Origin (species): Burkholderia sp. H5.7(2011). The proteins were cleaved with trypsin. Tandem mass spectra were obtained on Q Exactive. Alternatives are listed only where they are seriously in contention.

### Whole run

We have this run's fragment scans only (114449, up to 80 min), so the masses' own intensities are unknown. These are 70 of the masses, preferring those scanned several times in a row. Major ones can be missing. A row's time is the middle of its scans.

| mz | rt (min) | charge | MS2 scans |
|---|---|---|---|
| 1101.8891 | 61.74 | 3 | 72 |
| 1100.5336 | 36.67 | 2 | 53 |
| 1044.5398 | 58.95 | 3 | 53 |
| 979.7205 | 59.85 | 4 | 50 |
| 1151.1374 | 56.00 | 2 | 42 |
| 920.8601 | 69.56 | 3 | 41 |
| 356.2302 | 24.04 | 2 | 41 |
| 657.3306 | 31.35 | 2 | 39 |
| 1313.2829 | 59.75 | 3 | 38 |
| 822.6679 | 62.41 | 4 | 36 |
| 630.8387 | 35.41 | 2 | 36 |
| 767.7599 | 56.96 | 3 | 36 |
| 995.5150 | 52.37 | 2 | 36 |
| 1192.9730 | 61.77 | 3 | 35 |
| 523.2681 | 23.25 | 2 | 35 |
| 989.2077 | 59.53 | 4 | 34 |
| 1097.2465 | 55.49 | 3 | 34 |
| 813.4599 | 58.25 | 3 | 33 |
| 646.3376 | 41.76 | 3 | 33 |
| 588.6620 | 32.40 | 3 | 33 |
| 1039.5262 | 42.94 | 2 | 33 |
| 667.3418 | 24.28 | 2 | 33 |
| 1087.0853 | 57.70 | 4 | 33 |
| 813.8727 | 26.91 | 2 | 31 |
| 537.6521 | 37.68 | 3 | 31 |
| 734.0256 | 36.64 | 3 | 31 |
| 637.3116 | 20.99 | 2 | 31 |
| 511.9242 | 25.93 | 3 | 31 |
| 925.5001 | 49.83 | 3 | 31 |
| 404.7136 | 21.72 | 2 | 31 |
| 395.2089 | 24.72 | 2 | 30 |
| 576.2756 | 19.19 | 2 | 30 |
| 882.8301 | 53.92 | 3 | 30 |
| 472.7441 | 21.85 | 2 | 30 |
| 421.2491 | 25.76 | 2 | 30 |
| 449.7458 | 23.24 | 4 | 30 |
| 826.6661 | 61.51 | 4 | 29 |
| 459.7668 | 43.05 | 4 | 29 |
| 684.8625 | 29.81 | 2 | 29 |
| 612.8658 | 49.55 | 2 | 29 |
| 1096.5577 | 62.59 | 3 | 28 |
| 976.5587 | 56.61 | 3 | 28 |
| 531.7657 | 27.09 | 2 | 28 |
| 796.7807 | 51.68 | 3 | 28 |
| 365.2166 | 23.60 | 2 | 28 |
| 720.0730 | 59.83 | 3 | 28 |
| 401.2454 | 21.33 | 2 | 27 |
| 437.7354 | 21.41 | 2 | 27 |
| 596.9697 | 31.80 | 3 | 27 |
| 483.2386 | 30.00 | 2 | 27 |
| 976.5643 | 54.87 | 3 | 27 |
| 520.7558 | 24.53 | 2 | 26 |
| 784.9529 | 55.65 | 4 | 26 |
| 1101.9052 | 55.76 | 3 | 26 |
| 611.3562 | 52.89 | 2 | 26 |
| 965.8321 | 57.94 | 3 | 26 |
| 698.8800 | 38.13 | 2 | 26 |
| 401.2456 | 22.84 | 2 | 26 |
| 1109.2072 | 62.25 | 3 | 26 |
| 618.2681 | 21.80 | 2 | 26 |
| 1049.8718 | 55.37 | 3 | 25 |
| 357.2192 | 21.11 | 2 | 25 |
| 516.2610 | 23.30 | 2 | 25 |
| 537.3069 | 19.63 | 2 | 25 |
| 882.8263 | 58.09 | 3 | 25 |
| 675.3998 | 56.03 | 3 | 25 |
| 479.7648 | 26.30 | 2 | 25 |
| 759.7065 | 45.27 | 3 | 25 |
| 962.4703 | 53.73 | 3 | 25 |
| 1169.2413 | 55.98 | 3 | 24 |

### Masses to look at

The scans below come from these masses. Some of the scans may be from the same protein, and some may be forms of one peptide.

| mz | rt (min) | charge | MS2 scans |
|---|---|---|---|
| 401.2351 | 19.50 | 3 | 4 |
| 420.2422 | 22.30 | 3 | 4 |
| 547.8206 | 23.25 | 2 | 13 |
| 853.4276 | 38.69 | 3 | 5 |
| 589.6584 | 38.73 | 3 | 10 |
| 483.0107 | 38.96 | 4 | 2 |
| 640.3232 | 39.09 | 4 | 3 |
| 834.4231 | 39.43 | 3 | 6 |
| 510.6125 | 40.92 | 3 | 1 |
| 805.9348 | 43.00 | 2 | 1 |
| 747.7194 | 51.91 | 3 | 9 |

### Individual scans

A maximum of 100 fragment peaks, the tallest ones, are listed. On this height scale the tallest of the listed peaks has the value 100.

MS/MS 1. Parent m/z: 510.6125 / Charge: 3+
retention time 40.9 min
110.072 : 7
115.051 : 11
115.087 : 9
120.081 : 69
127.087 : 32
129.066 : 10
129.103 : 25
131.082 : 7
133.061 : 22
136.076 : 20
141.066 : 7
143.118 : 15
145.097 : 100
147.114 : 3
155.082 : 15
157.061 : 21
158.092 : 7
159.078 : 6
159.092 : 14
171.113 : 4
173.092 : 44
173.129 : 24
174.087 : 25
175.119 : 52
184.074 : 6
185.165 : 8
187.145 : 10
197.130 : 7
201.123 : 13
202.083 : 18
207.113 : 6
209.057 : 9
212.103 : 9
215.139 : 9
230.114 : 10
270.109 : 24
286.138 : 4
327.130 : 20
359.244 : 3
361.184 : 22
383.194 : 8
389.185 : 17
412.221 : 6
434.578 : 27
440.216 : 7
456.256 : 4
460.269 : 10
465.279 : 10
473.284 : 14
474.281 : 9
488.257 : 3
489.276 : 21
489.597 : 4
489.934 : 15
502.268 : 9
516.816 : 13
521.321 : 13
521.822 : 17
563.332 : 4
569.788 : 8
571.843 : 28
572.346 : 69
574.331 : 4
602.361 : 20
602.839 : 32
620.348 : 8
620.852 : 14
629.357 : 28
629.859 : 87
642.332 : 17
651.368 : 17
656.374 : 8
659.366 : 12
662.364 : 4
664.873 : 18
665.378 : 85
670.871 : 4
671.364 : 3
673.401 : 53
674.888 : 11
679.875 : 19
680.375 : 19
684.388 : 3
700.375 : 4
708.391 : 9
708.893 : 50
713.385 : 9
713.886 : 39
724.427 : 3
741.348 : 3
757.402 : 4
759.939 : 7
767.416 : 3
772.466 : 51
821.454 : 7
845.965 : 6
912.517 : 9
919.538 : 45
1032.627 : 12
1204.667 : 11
Fragment matches: 175.119 [y1+ +R] | 359.244 [y3+ +LA] | 473.284 [y4+ +N] | 659.366 [y5+ +W] | 521.321 [y8++ +LRL] | 571.843 [y9++ +T] | 629.357 [y10++ +D] | 664.873 [y11++ +A] | 708.391 [y12++ +S] | 202.083 [b2+ +NS] | 158.092 [y1-NH3+] | 456.256 [y4-NH3+] | 642.332 [y5-NH3+] | 563.332 [y9-NH3++] | 620.348 [y10-H2O++] | 620.852 [y10-NH3++] | 184.074 [b2-H2O+] | 741.348 [b7-NH3+] | 174.087 [a2+] | 159.092 [immonium W]
Hits: {"NSADTLRLWNLAR": 0.99}

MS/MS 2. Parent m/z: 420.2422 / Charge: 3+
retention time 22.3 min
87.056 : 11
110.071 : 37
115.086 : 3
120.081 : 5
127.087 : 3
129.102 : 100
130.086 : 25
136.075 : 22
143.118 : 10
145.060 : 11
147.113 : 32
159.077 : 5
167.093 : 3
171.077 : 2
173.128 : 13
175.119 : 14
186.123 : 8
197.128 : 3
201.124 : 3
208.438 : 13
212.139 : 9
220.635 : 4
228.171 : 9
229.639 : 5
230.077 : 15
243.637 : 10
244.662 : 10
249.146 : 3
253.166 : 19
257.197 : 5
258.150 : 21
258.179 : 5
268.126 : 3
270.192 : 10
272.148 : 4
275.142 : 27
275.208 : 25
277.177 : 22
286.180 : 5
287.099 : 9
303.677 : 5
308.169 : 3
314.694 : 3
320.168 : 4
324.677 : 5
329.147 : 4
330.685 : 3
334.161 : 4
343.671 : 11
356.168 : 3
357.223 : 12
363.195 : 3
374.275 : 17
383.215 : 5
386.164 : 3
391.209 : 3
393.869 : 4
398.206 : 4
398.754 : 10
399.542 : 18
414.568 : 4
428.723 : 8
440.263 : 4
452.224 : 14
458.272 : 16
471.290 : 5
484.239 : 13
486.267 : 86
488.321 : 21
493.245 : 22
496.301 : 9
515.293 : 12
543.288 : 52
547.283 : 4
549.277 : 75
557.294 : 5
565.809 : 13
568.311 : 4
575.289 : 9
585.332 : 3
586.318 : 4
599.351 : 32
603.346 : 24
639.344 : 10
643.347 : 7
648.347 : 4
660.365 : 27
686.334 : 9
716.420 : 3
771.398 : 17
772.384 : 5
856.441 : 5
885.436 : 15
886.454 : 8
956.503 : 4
Fragment matches: 147.113 [y1+ +K] | 275.208 [y2+ +K] | 374.275 [y3+ +V] | 488.321 [y4+ +N] | 244.662 [y4++] | 603.346 [y5+ +D] | 270.192 [b2+ +LR] | 357.223 [b3+ +S] | 543.288 [b4+ +E(cam)] | 272.148 [b4++] | 771.398 [b6+ +ID] | 885.436 [b7+ +N] | 129.102 [y1-H2O+] | 130.086 [y1-NH3+] | 257.197 [y2-H2O+] | 258.179 [y2-NH3+] | 471.290 [y4-NH3+] | 585.332 [y5-H2O+] | 586.318 [y5-NH3+] | 253.166 [b2-NH3+] | 127.087 [b2-NH3++] | 639.344 [b5-NH3+] | 515.293 [a4+] | 414.568 [precursor-NH3+++] | 329.147 [internal DNV] | 87.056 [immonium N]
Hits: {"LRSE(cam)IDNVKK": 0.40, "LRSEID(cam)NVKK": 0.35, "something else": 0.25}
The peaks do not settle the modification site.

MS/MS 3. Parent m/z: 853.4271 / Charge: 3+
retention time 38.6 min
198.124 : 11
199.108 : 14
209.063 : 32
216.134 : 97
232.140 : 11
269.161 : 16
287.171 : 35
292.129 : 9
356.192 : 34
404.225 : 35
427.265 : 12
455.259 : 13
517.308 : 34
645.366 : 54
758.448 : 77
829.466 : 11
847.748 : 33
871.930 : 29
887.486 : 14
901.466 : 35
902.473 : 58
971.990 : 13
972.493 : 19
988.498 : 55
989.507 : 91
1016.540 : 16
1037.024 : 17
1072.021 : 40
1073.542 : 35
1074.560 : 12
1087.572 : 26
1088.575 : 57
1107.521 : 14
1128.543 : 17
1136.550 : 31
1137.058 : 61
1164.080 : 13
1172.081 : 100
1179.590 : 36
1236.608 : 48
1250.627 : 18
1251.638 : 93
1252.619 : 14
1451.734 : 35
Fragment matches: 232.140 [y2+ +GR] | 404.225 [y4+ +TA] | 517.308 [y5+ +I] | 645.366 [y6+ +Q] | 758.448 [y7+ +L] | 887.486 [y8+ +E] | 1073.542 [y9+ +E(cam)] | 1236.608 [y10+ +Y] | 1451.734 [y12+ +SK] | 871.930 [y14++ +YQ] | 971.990 [y16++ +SL] | 1072.021 [y18++ +AE] | 1136.550 [y19++ +E] | 1172.081 [y20++ +A] | 216.134 [b2+ +SK] | 287.171 [b3+ +A] | 1107.521 [b10+] | 1128.543 [b19++] | 1164.080 [b20++ +A] | 198.124 [b2-H2O+] | 199.108 [b2-NH3+] | 269.161 [b3-H2O+] | 847.748 [precursor-NH3+++] | 292.129 [internal YQ] | 972.493 [y16++ isotope] | 1137.058 [y19++ isotope]
Hits: {"SKAEAESLYQSKYE(cam)ELQITAGR": 0.60, "SKAEAESLYQSK(cam)YEELQITAGR": 0.15, "something else": 0.25}
The peaks do not settle the modification site.

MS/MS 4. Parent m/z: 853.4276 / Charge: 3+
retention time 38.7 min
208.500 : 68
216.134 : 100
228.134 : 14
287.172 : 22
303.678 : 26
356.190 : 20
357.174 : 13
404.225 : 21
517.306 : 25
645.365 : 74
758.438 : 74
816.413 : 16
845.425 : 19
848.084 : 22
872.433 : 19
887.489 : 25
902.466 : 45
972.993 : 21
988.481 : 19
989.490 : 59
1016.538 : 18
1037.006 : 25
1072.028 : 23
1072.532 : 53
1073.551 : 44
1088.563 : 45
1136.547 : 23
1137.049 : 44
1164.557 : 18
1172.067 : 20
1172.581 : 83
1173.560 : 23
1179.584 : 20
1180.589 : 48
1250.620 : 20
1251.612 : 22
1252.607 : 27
Fragment matches: 404.225 [y4+] | 517.306 [y5+ +I] | 645.365 [y6+ +Q] | 758.438 [y7+ +L] | 887.489 [y8+ +E] | 1073.551 [y9+ +E(cam)] | 1072.028 [y18++] | 1136.547 [y19++ +E] | 1172.067 [y20++ +A] | 216.134 [b2+ +SK] | 287.172 [b3+ +A] | 816.413 [b8+] | 1072.532 [y18++ isotope] | 1137.049 [y19++ isotope]
Hits: {"SKAEAESLYQSKYE(cam)ELQITAGR": 0.25, "SKAEAE(cam)SLYQSKYEELQITAGR": 0.25, "SKAEAESLYQSK(cam)YEELQITAGR": 0.15, "something else": 0.35}
The peaks do not settle the modification site.

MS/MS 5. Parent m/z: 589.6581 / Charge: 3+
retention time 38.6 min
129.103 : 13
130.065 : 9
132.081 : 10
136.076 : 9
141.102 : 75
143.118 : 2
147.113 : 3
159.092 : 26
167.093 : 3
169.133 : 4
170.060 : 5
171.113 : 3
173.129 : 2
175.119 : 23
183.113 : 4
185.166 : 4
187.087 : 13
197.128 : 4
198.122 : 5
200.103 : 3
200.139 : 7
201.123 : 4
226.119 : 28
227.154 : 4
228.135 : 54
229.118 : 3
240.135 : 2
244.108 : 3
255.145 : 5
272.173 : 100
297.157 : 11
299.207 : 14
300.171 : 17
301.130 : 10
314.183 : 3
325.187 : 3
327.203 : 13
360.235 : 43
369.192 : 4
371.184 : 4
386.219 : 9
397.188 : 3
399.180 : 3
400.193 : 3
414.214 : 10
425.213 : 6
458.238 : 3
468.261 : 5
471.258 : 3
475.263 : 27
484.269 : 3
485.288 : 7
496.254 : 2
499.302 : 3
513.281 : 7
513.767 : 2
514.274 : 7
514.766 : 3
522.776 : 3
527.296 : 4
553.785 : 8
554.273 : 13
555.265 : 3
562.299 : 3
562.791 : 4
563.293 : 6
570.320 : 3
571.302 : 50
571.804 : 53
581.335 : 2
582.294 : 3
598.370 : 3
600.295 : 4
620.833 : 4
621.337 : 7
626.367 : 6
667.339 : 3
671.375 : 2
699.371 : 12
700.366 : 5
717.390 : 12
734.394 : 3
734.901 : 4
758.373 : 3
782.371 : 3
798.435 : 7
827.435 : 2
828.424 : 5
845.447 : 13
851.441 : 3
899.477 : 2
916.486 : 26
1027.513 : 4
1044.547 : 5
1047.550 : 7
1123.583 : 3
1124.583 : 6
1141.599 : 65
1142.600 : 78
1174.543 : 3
Fragment matches: 175.119 [y1+ +R] | 360.235 [y3+ +GK] | 475.263 [y4+ +D] | 717.390 [y6+ +E(me)V] | 845.447 [y7+ +Q] | 916.486 [y8+ +A] | 1044.547 [y9+ +Q] | 522.776 [y9++] | 1141.599 [y10+ +P] | 571.302 [y10++] | 620.833 [y11++ +V] | 734.394 [y14++ +GGL] | 827.435 [y15++ +W] | 300.171 [b2+ +IW] | 414.214 [b4+ +GG] | 527.296 [b5+ +L] | 626.367 [b6+ +V] | 458.238 [y4-NH3+] | 700.366 [y6-NH3+] | 828.424 [y7-NH3+] | 1027.513 [y9-NH3+] | 513.767 [y9-H2O++] | 1123.583 [y10-H2O+] | 562.299 [y10-H2O++] | 562.791 [y10-NH3++] | 272.173 [a2+] | 386.219 [a4+] | 499.302 [a5+] | 598.370 [a6+] | 143.118 [internal GL-CO] | 169.133 [internal VP-CO] | 171.113 [internal GL] | 197.128 [internal VP] | 198.122 [internal PQ-CO] | 200.103 [internal QA] | 226.119 [internal PQ] | 228.135 [internal GGL] | 244.108 [internal WG] | 297.157 [internal PQA] | 301.130 [internal WGG] | 325.187 [internal VPQ] | 327.203 [internal GGLV] | 425.213 [internal PQAQ] | 667.339 [internal PQAQE(me)V] | 159.092 [immonium W] | 571.804 [y10++ isotope] | 734.901 [y14++ isotope] | 1142.600 [y10+ isotope]
Hits: {"IWGGLVPQAQE(me)VDGKR": 0.90}

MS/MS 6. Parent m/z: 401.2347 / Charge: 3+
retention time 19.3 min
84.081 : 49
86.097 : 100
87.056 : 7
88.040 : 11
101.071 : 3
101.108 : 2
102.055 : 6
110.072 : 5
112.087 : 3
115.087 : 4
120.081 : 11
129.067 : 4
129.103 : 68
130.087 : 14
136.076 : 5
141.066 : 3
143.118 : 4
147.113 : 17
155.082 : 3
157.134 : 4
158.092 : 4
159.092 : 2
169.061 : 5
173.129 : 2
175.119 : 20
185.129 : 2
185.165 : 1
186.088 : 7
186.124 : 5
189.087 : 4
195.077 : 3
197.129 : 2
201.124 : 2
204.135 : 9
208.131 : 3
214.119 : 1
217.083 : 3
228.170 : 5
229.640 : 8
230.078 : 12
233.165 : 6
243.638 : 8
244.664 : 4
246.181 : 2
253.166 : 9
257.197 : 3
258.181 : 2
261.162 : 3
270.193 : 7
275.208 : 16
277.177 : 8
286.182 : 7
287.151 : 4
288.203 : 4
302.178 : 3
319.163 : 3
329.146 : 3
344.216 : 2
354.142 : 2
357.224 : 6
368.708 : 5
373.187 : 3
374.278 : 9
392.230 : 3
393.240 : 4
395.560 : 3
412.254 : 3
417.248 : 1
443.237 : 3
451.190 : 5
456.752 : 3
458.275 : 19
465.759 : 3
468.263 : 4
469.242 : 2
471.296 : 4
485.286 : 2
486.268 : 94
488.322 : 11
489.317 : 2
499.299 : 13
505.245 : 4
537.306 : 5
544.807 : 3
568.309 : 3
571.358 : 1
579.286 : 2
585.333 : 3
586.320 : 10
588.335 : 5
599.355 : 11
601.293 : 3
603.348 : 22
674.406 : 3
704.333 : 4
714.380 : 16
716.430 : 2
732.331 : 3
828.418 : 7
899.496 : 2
Fragment matches: 147.113 [y1+ +K] | 275.208 [y2+ +K] | 374.278 [y3+ +V] | 488.322 [y4+ +N] | 244.664 [y4++] | 603.348 [y5+ +D] | 302.178 [y5++] | 716.430 [y6+ +I] | 544.807 [y9++ +RSE] | 270.193 [b2+ +LR] | 357.224 [b3+ +S] | 486.268 [b4+ +E] | 243.638 [b4++] | 599.355 [b5+ +I] | 714.380 [b6+ +D] | 828.418 [b7+ +N] | 129.103 [y1-H2O+] | 130.087 [y1-NH3+] | 257.197 [y2-H2O+] | 258.181 [y2-NH3+] | 471.296 [y4-NH3+] | 585.333 [y5-H2O+] | 586.320 [y5-NH3+] | 253.166 [b2-NH3+] | 468.263 [b4-H2O+] | 469.242 [b4-NH3+] | 458.275 [a4+] | 571.358 [a5+] | 395.560 [precursor-NH3+++] | 186.124 [internal NV-CO] | 189.087 [internal SE-CO] | 214.119 [internal NV] | 217.083 [internal SE] | 228.170 [internal VK] | 230.078 [internal DN] | 329.146 [internal DNV] | 373.187 [internal RSE] | 84.081 [immonium K-NH3] | 86.097 [immonium L/I] | 87.056 [immonium N] | 88.040 [immonium D] | 101.108 [immonium K] | 102.055 [immonium E] | 112.087 [immonium R-NH3]
Hits: {"LRSEIDNVKK": 0.99}

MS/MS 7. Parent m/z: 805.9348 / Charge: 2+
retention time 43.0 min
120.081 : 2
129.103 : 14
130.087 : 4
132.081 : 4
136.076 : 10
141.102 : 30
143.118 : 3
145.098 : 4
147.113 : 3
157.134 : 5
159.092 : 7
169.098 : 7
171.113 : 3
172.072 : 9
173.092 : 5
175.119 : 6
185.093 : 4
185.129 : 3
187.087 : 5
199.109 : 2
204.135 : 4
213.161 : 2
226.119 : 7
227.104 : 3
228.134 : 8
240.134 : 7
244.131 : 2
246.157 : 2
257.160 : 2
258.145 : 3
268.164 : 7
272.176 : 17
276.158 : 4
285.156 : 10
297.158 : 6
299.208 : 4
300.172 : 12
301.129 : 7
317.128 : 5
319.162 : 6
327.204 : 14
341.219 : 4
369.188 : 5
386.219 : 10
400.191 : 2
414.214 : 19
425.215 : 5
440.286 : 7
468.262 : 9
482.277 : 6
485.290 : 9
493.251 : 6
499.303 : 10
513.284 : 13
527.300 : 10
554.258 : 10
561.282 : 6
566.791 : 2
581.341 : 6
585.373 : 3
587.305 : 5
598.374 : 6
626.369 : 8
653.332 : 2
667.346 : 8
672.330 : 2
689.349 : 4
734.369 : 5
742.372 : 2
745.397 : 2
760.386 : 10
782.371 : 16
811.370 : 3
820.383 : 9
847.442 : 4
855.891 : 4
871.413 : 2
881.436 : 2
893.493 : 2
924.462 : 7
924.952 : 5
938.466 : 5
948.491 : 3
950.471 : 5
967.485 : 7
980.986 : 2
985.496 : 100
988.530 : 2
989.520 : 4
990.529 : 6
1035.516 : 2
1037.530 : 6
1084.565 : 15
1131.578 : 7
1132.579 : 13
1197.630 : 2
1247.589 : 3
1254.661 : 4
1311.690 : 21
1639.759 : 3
Against scan 5, this peptide measures about 156.10 Da lighter. The peaks in common include that scan's b2+, b4+, b5+ and b6+. Shifted by that mass: that scan's y3+ to 204.135 (y2+ here), y4+ to 319.162 (y3+ here), y6+ to 561.282 (y5+ here), y7+ to 689.349 (y6+ here), y8+ to 760.386 (y7+ here).
Fragment matches: 147.113 [y1+ +K] | 204.135 [y2+ +G] | 319.162 [y3+ +D] | 561.282 [y5+ +E(me)V] | 689.349 [y6+ +Q] | 760.386 [y7+ +A] | 985.496 [y9+ +PQ] | 493.251 [y9++] | 1084.565 [y10+ +V] | 1254.661 [y12+ +GL] | 1311.690 [y13+ +G] | 300.172 [b2+ +IW] | 414.214 [b4+ +GG] | 527.300 [b5+ +L] | 626.369 [b6+ +V] | 129.103 [y1-H2O+] | 130.087 [y1-NH3+] | 672.330 [y6-NH3+] | 742.372 [y7-H2O+] | 871.413 [y8-NH3+] | 967.485 [y9-H2O+] | 272.176 [a2+] | 386.219 [a4+] | 499.303 [a5+] | 598.374 [a6+] | 228.134 [internal GGL] | 297.158 [internal PQA] | 301.129 [internal WGG] | 327.204 [internal GGLV] | 425.215 [internal PQAQ] | 667.346 [internal PQAQE(me)V] | 159.092 [immonium W]
Hits: {"IWGGLVPQAQE(me)VDGK": 0.85, "something else": 0.15}

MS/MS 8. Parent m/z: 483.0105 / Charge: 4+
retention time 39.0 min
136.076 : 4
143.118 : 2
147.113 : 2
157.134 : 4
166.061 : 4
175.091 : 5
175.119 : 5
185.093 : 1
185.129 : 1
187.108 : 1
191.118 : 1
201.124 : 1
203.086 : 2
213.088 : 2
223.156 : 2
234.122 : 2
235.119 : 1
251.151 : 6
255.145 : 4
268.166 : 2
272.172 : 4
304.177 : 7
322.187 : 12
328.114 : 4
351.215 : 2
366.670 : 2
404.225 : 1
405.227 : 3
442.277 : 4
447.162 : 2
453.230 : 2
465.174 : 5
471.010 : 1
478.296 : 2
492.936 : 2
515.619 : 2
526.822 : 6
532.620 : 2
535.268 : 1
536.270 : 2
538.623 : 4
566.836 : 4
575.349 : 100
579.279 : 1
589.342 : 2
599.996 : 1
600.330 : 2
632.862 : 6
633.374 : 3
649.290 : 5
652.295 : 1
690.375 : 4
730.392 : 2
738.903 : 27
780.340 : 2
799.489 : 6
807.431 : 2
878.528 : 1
Fragment matches: 175.119 [y1+ +R] | 272.172 [y2+ +P] | 442.277 [y4+ +GL] | 589.342 [y5+ +F] | 799.489 [y7+ +PI] | 478.296 [y8++ +R] | 526.822 [y9++ +P] | 575.349 [y10++ +P] | 632.862 [y11++ +D] | 690.375 [y12++ +D] | 738.903 [y13++ +P] | 492.936 [y13+++] | 807.431 [y14++ +H] | 538.623 [y14+++] | 599.996 [y16+++ +AI] | 203.086 [b2+ +MA] | 453.230 [b4+ +IH] | 780.340 [b7+ +PDD] | 255.145 [y2-NH3+] | 566.836 [y10-NH3++] | 730.392 [y13-NH3++] | 175.091 [a2+] | 157.134 [internal AI-CO] | 185.093 [internal PD-CO] | 185.129 [internal AI] | 213.088 [internal PD] | 223.156 [internal IH-CO] | 235.119 [internal HP] | 251.151 [internal IH] | 268.166 [internal GLP] | 322.187 [internal AIH] | 328.114 [internal PDD] | 351.215 [internal PPR] | 465.174 [internal HPDD] | 600.330 [y16+++ isotope]
Hits: {"MAIHPDDPPRPIFGLPR": 0.99}

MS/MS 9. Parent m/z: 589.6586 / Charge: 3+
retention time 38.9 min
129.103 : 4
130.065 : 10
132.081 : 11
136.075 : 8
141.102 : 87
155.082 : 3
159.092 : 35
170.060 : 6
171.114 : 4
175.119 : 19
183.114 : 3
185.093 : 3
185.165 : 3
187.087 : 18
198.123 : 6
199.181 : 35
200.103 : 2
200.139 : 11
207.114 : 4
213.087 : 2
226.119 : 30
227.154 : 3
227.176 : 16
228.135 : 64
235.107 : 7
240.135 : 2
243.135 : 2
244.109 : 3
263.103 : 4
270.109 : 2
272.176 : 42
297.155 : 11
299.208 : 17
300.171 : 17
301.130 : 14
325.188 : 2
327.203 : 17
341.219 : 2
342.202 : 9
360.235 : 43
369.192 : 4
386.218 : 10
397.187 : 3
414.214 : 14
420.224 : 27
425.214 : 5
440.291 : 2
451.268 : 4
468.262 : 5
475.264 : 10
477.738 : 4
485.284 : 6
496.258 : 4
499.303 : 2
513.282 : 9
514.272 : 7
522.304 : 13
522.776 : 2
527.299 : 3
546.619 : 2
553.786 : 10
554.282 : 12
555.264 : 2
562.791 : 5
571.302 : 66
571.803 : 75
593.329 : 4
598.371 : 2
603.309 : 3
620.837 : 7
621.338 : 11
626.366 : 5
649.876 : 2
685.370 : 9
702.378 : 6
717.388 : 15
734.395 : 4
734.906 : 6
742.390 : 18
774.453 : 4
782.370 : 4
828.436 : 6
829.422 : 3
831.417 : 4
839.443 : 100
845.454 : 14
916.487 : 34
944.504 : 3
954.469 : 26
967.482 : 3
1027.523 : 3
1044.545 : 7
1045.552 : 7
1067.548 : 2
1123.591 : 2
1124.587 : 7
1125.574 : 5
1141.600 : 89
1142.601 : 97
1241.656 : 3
The same precursor as scan 5 and at about the same time. Recurring here: that scan's y7+, y8+, y9+, y9++, y10+, y10++, y11++ and y14++.
Fragment matches: 175.119 [y1+ +R] | 360.235 [y3+ +GK] | 475.264 [y4+ +D] | 717.388 [y6+ +E(me)V] | 845.454 [y7+ +Q] | 916.487 [y8+ +A] | 1044.545 [y9+ +Q] | 522.776 [y9++] | 1141.600 [y10+ +P] | 571.302 [y10++] | 620.837 [y11++ +V] | 734.395 [y14++ +GGL] | 300.171 [b2+ +IW] | 414.214 [b4+ +GG] | 527.299 [b5+ +L] | 626.366 [b6+ +V] | 1027.523 [y9-NH3+] | 1123.591 [y10-H2O+] | 562.791 [y10-NH3++] | 272.176 [a2+] | 386.218 [a4+] | 499.303 [a5+] | 598.371 [a6+] | 228.135 [internal GGL] | 297.155 [internal PQA] | 301.130 [internal WGG] | 325.188 [internal VPQ] | 327.203 [internal GGLV] | 425.214 [internal PQAQ] | 159.092 [immonium W] | 571.803 [y10++ isotope] | 1045.552 [y9+ isotope] | 1142.601 [y10+ isotope]
Hits: {"IWGGLVPQAQE(me)VDGKR": 0.85, "something else": 0.15}

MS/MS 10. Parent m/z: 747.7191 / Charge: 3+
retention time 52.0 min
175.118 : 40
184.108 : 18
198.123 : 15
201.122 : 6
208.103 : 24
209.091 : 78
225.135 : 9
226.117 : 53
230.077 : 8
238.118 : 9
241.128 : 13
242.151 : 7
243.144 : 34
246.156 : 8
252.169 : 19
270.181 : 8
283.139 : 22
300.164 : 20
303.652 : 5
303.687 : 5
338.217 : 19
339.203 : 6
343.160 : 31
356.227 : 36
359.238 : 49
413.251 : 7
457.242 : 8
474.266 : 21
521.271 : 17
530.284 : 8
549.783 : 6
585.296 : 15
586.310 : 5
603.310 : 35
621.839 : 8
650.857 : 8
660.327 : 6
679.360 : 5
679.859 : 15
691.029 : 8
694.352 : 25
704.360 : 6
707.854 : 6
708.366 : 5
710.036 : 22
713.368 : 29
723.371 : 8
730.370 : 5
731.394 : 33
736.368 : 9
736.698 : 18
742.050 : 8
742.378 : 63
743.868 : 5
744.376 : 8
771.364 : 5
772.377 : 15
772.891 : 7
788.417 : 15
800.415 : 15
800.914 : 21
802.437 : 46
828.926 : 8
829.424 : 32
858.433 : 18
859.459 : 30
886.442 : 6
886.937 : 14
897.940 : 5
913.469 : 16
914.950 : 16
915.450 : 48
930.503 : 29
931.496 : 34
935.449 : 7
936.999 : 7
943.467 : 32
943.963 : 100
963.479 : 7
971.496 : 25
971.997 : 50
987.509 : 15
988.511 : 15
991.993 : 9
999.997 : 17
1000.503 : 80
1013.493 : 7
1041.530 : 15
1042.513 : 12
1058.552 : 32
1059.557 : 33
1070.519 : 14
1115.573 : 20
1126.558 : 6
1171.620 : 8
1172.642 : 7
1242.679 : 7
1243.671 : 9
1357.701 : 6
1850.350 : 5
Fragment matches: 175.118 [y1+ +R] | 246.156 [y2+ +A] | 359.238 [y3+ +L] | 474.266 [y4+ +D] | 603.310 [y5+ +E] | 731.394 [y6+ +K] | 802.437 [y7+ +A] | 930.503 [y8+ +Q] | 1058.552 [y9+ +Q] | 1171.620 [y10+ +L] | 1242.679 [y11+ +A] | 621.839 [y11++] | 1357.701 [y12+ +D] | 679.360 [y12++] | 772.377 [y13++ +E(cam)] | 828.926 [y14++ +L] | 886.442 [y15++ +D] | 943.467 [y16++ +N] | 999.997 [y17++ +L] | 243.144 [b2+ +NK] | 356.227 [b3+ +L] | 585.296 [b5+ +ND] | 1070.519 [b9+] | 457.242 [y4-NH3+] | 913.469 [y8-NH3+] | 1041.530 [y9-NH3+] | 521.271 [y9-NH3++] | 225.135 [b2-H2O+] | 226.117 [b2-NH3+] | 338.217 [b3-H2O+] | 339.203 [b3-NH3+] | 1042.513 [a9+] | 742.050 [precursor-NH3+++] | 343.160 [internal LND] | 1059.557 [y9+ isotope]
Hits: {"NKLNDLE(cam)DALQQAKEDLAR": 0.55, "NKLND(cam)LEDALQQAKEDLAR": 0.10, "something else": 0.35}
The peaks do not settle the modification site.

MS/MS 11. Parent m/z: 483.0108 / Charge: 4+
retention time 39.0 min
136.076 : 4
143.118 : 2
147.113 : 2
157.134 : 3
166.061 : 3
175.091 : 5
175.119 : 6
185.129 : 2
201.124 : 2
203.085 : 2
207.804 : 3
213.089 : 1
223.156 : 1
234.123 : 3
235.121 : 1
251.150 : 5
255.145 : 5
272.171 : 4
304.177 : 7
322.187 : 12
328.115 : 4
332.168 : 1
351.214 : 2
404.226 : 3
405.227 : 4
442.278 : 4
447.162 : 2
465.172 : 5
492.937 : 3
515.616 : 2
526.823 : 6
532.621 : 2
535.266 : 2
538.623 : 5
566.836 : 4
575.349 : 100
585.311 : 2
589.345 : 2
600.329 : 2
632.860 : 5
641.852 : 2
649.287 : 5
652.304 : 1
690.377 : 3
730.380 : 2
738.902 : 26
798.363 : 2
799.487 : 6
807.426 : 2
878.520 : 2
The same precursor as scan 8 and at about the same time. Recurring here: scan 8's y9++, y10++, y11++, y12++, y13++, y13+++, y14++ and y14+++.
Fragment matches: 175.119 [y1+ +R] | 272.171 [y2+ +P] | 442.278 [y4+ +GL] | 589.345 [y5+ +F] | 799.487 [y7+ +PI] | 526.823 [y9++ +PR] | 575.349 [y10++ +P] | 632.860 [y11++ +D] | 690.377 [y12++ +D] | 738.902 [y13++ +P] | 492.937 [y13+++] | 807.426 [y14++ +H] | 538.623 [y14+++] | 203.085 [b2+ +MA] | 255.145 [y2-NH3+] | 566.836 [y10-NH3++] | 730.380 [y13-NH3++] | 175.091 [a2+] | 157.134 [internal AI-CO] | 185.129 [internal AI] | 213.089 [internal PD] | 223.156 [internal IH-CO] | 235.121 [internal HP] | 251.150 [internal IH] | 322.187 [internal AIH] | 328.115 [internal PDD] | 351.214 [internal PPR] | 465.172 [internal HPDD]
Hits: {"MAIHPDDPPRPIFGLPR": 0.99}

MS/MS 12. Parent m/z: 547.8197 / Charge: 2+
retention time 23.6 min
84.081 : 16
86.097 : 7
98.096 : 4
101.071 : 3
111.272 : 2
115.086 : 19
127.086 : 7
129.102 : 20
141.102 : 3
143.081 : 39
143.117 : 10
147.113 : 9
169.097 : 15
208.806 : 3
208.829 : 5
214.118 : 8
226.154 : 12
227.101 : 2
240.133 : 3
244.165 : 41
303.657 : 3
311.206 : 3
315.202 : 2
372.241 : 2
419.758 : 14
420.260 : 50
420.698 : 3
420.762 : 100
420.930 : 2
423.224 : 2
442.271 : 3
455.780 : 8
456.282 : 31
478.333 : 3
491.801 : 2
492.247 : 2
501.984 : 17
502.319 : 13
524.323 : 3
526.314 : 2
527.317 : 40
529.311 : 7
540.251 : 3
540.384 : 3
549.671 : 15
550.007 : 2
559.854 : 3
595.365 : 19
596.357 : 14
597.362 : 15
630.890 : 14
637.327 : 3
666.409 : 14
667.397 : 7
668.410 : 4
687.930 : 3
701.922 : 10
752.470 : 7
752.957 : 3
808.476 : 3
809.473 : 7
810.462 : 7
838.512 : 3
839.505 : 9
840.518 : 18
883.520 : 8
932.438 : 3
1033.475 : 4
Fragment matches: -
Hits: unassigned

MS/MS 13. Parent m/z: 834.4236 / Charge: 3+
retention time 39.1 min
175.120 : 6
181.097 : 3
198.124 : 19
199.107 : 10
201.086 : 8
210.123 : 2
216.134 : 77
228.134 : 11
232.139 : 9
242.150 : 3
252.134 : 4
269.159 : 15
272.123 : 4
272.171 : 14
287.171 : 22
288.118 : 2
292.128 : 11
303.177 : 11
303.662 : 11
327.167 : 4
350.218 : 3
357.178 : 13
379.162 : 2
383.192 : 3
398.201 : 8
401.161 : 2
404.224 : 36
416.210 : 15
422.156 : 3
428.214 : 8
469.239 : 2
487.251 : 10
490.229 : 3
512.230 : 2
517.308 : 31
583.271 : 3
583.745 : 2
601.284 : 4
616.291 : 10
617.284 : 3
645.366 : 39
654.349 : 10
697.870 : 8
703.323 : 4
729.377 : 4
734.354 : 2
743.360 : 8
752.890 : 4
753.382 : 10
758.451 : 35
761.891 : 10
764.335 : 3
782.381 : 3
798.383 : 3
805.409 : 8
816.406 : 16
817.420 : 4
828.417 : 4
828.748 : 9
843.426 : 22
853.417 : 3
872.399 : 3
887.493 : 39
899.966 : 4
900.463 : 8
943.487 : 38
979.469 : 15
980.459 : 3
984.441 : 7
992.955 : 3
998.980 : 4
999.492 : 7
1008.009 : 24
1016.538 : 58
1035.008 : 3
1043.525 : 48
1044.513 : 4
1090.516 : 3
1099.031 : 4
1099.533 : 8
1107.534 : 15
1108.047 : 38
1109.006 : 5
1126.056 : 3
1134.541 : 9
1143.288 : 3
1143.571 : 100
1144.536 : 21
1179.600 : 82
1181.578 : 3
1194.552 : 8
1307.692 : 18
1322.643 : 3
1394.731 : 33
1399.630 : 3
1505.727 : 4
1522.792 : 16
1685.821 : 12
Fragment matches: 175.120 [y1+ +R] | 232.139 [y2+ +G] | 303.177 [y3+ +A] | 404.224 [y4+ +T] | 517.308 [y5+ +I] | 645.366 [y6+ +Q] | 758.451 [y7+ +L] | 887.493 [y8+ +E] | 1016.538 [y9+ +E] | 1179.600 [y10+ +Y] | 1307.692 [y11+ +K] | 654.349 [y11++] | 1394.731 [y12+ +S] | 697.870 [y12++] | 1522.792 [y13+ +Q] | 761.891 [y13++] | 1685.821 [y14+ +Y] | 843.426 [y14++] | 899.966 [y15++ +L] | 943.487 [y16++ +S] | 1008.009 [y17++ +E] | 1043.525 [y18++ +A] | 1108.047 [y19++ +E] | 1143.571 [y20++ +A] | 805.409 [y21+++ +K] | 216.134 [b2+ +SK] | 287.171 [b3+ +A] | 416.210 [b4+ +E] | 487.251 [b5+ +A] | 616.291 [b6+ +E] | 703.323 [b7+ +S] | 816.406 [b8+ +L] | 979.469 [b9+ +Y] | 1107.534 [b10+ +Q] | 1194.552 [b11+ +S] | 1322.643 [b12+ +K] | 743.360 [b13++ +Y] | 872.399 [b15++ +EE] | 752.890 [y13-H2O++] | 753.382 [y13-NH3++] | 1035.008 [y18-NH3++] | 1099.031 [y19-H2O++] | 1099.533 [y19-NH3++] | 1134.541 [y20-H2O++] | 198.124 [b2-H2O+] | 199.107 [b2-NH3+] | 269.159 [b3-H2O+] | 398.201 [b4-H2O+] | 469.239 [b5-H2O+] | 1090.516 [b10-NH3+] | 734.354 [b13-H2O++] | 828.417 [precursor-H2O+++] | 828.748 [precursor-NH3+++] | 201.086 [internal AE] | 242.150 [internal LQ] | 272.123 [internal AEA] | 288.118 [internal AES] | 292.128 [internal YQ] | 379.162 [internal YQS] | 422.156 [internal YEE]
Hits: {"SKAEAESLYQSKYEELQITAGR": 0.99}

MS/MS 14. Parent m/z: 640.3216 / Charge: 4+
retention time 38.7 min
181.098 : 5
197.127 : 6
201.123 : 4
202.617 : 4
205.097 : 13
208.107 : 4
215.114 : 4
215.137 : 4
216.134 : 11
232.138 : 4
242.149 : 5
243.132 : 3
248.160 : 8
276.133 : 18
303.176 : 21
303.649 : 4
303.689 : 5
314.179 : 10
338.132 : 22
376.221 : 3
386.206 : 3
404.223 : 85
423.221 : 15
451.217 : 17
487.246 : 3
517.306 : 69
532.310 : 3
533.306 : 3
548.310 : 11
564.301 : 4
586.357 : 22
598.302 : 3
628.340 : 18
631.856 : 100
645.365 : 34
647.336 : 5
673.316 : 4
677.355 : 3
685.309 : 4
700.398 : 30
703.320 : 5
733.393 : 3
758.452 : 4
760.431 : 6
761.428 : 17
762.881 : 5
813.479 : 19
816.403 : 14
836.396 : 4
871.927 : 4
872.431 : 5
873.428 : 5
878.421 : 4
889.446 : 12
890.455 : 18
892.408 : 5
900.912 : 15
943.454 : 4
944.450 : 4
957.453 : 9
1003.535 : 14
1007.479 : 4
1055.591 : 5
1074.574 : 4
Fragment matches: 232.138 [y2+ +GR] | 303.176 [y3+ +A] | 404.223 [y4+ +T] | 202.617 [y4++] | 517.306 [y5+ +I] | 645.365 [y6+ +Q] | 758.452 [y7+ +L] | 871.927 [y14++] | 216.134 [b2+ +SK] | 487.246 [b5+ +AEA] | 703.320 [b7+ +ES] | 816.403 [b8+ +L] | 836.396 [b14++] | 900.912 [b15++ +E] | 957.453 [b16++ +L] | 215.114 [y2-NH3+] | 386.206 [y4-H2O+] | 628.340 [y6-NH3+] | 314.179 [y6-H2O++] | 685.309 [b7-H2O+] | 892.408 [b15-NH3++] | 197.127 [internal IT-H2O] | 201.123 [internal SL] | 215.137 [internal IT] | 242.149 [internal LQ] | 243.132 [internal EL] | 872.431 [y14++ isotope]
Hits: {"SKAEAESLYQSKYE(cam)ELQITAGR": 0.45, "SKAEAESLYQSKYEE(cam)LQITAGR": 0.15, "SKAEAESLYQSK(cam)YEELQITAGR": 0.10, "something else": 0.30}
The peaks do not settle the modification site.

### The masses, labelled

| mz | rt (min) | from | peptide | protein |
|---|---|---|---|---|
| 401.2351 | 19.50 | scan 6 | LRSEIDNVKK | KRT1 of Homo sapiens (or a close relative), a contaminant |
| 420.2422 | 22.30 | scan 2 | LRSE(cam)IDNVKK (only a guess) | KRT1 of Homo sapiens (or a close relative), a contaminant, if the peptide is right |
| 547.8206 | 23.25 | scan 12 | no label | - |
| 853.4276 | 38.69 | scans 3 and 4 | SKAEAESLYQSKYE(cam)ELQITAGR (uncertain) | KRT1 of Homo sapiens (or a close relative), a contaminant, if the peptide is right |
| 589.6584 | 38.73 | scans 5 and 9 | IWGGLVPQAQE(me)VDGKR | phospholipase C (A0A104A5M4) |
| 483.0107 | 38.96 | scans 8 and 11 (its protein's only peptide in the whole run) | MAIHPDDPPRPIFGLPR | uxuA (rests on one peptide) |
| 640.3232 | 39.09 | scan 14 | SKAEAESLYQSKYE(cam)ELQITAGR (only a guess) | KRT1 of Homo sapiens (or a close relative), a contaminant, if the peptide is right |
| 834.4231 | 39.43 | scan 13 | SKAEAESLYQSKYEELQITAGR | KRT1 of Homo sapiens (or a close relative), a contaminant |
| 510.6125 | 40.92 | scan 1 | NSADTLRLWNLAR | phospholipase C (A0A104A5M4) |
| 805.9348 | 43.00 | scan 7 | IWGGLVPQAQE(me)VDGK | phospholipase C (A0A104A5M4) |
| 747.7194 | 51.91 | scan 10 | NKLNDLE(cam)DALQQAKEDLAR (uncertain) | KRT1 of Homo sapiens (or a close relative), a contaminant, if the peptide is right |

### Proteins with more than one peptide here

- Scans 1, 5, 7 and 9: 3 peptides of phospholipase C (WS90_20935, A0A104A5M4, Burkholderia cepacia). These scans cover residues 112-127 and 197-209 of its 554 residues.
- Scans 6 and 13: 2 peptides of Keratin, type II cytoskeletal 1 (KRT1, P04264, Homo sapiens), a common contaminant. These scans cover residues 365-386 and 408-417 of its 644 residues. Scans 2, 3, 4, 10 and 14 may belong here too.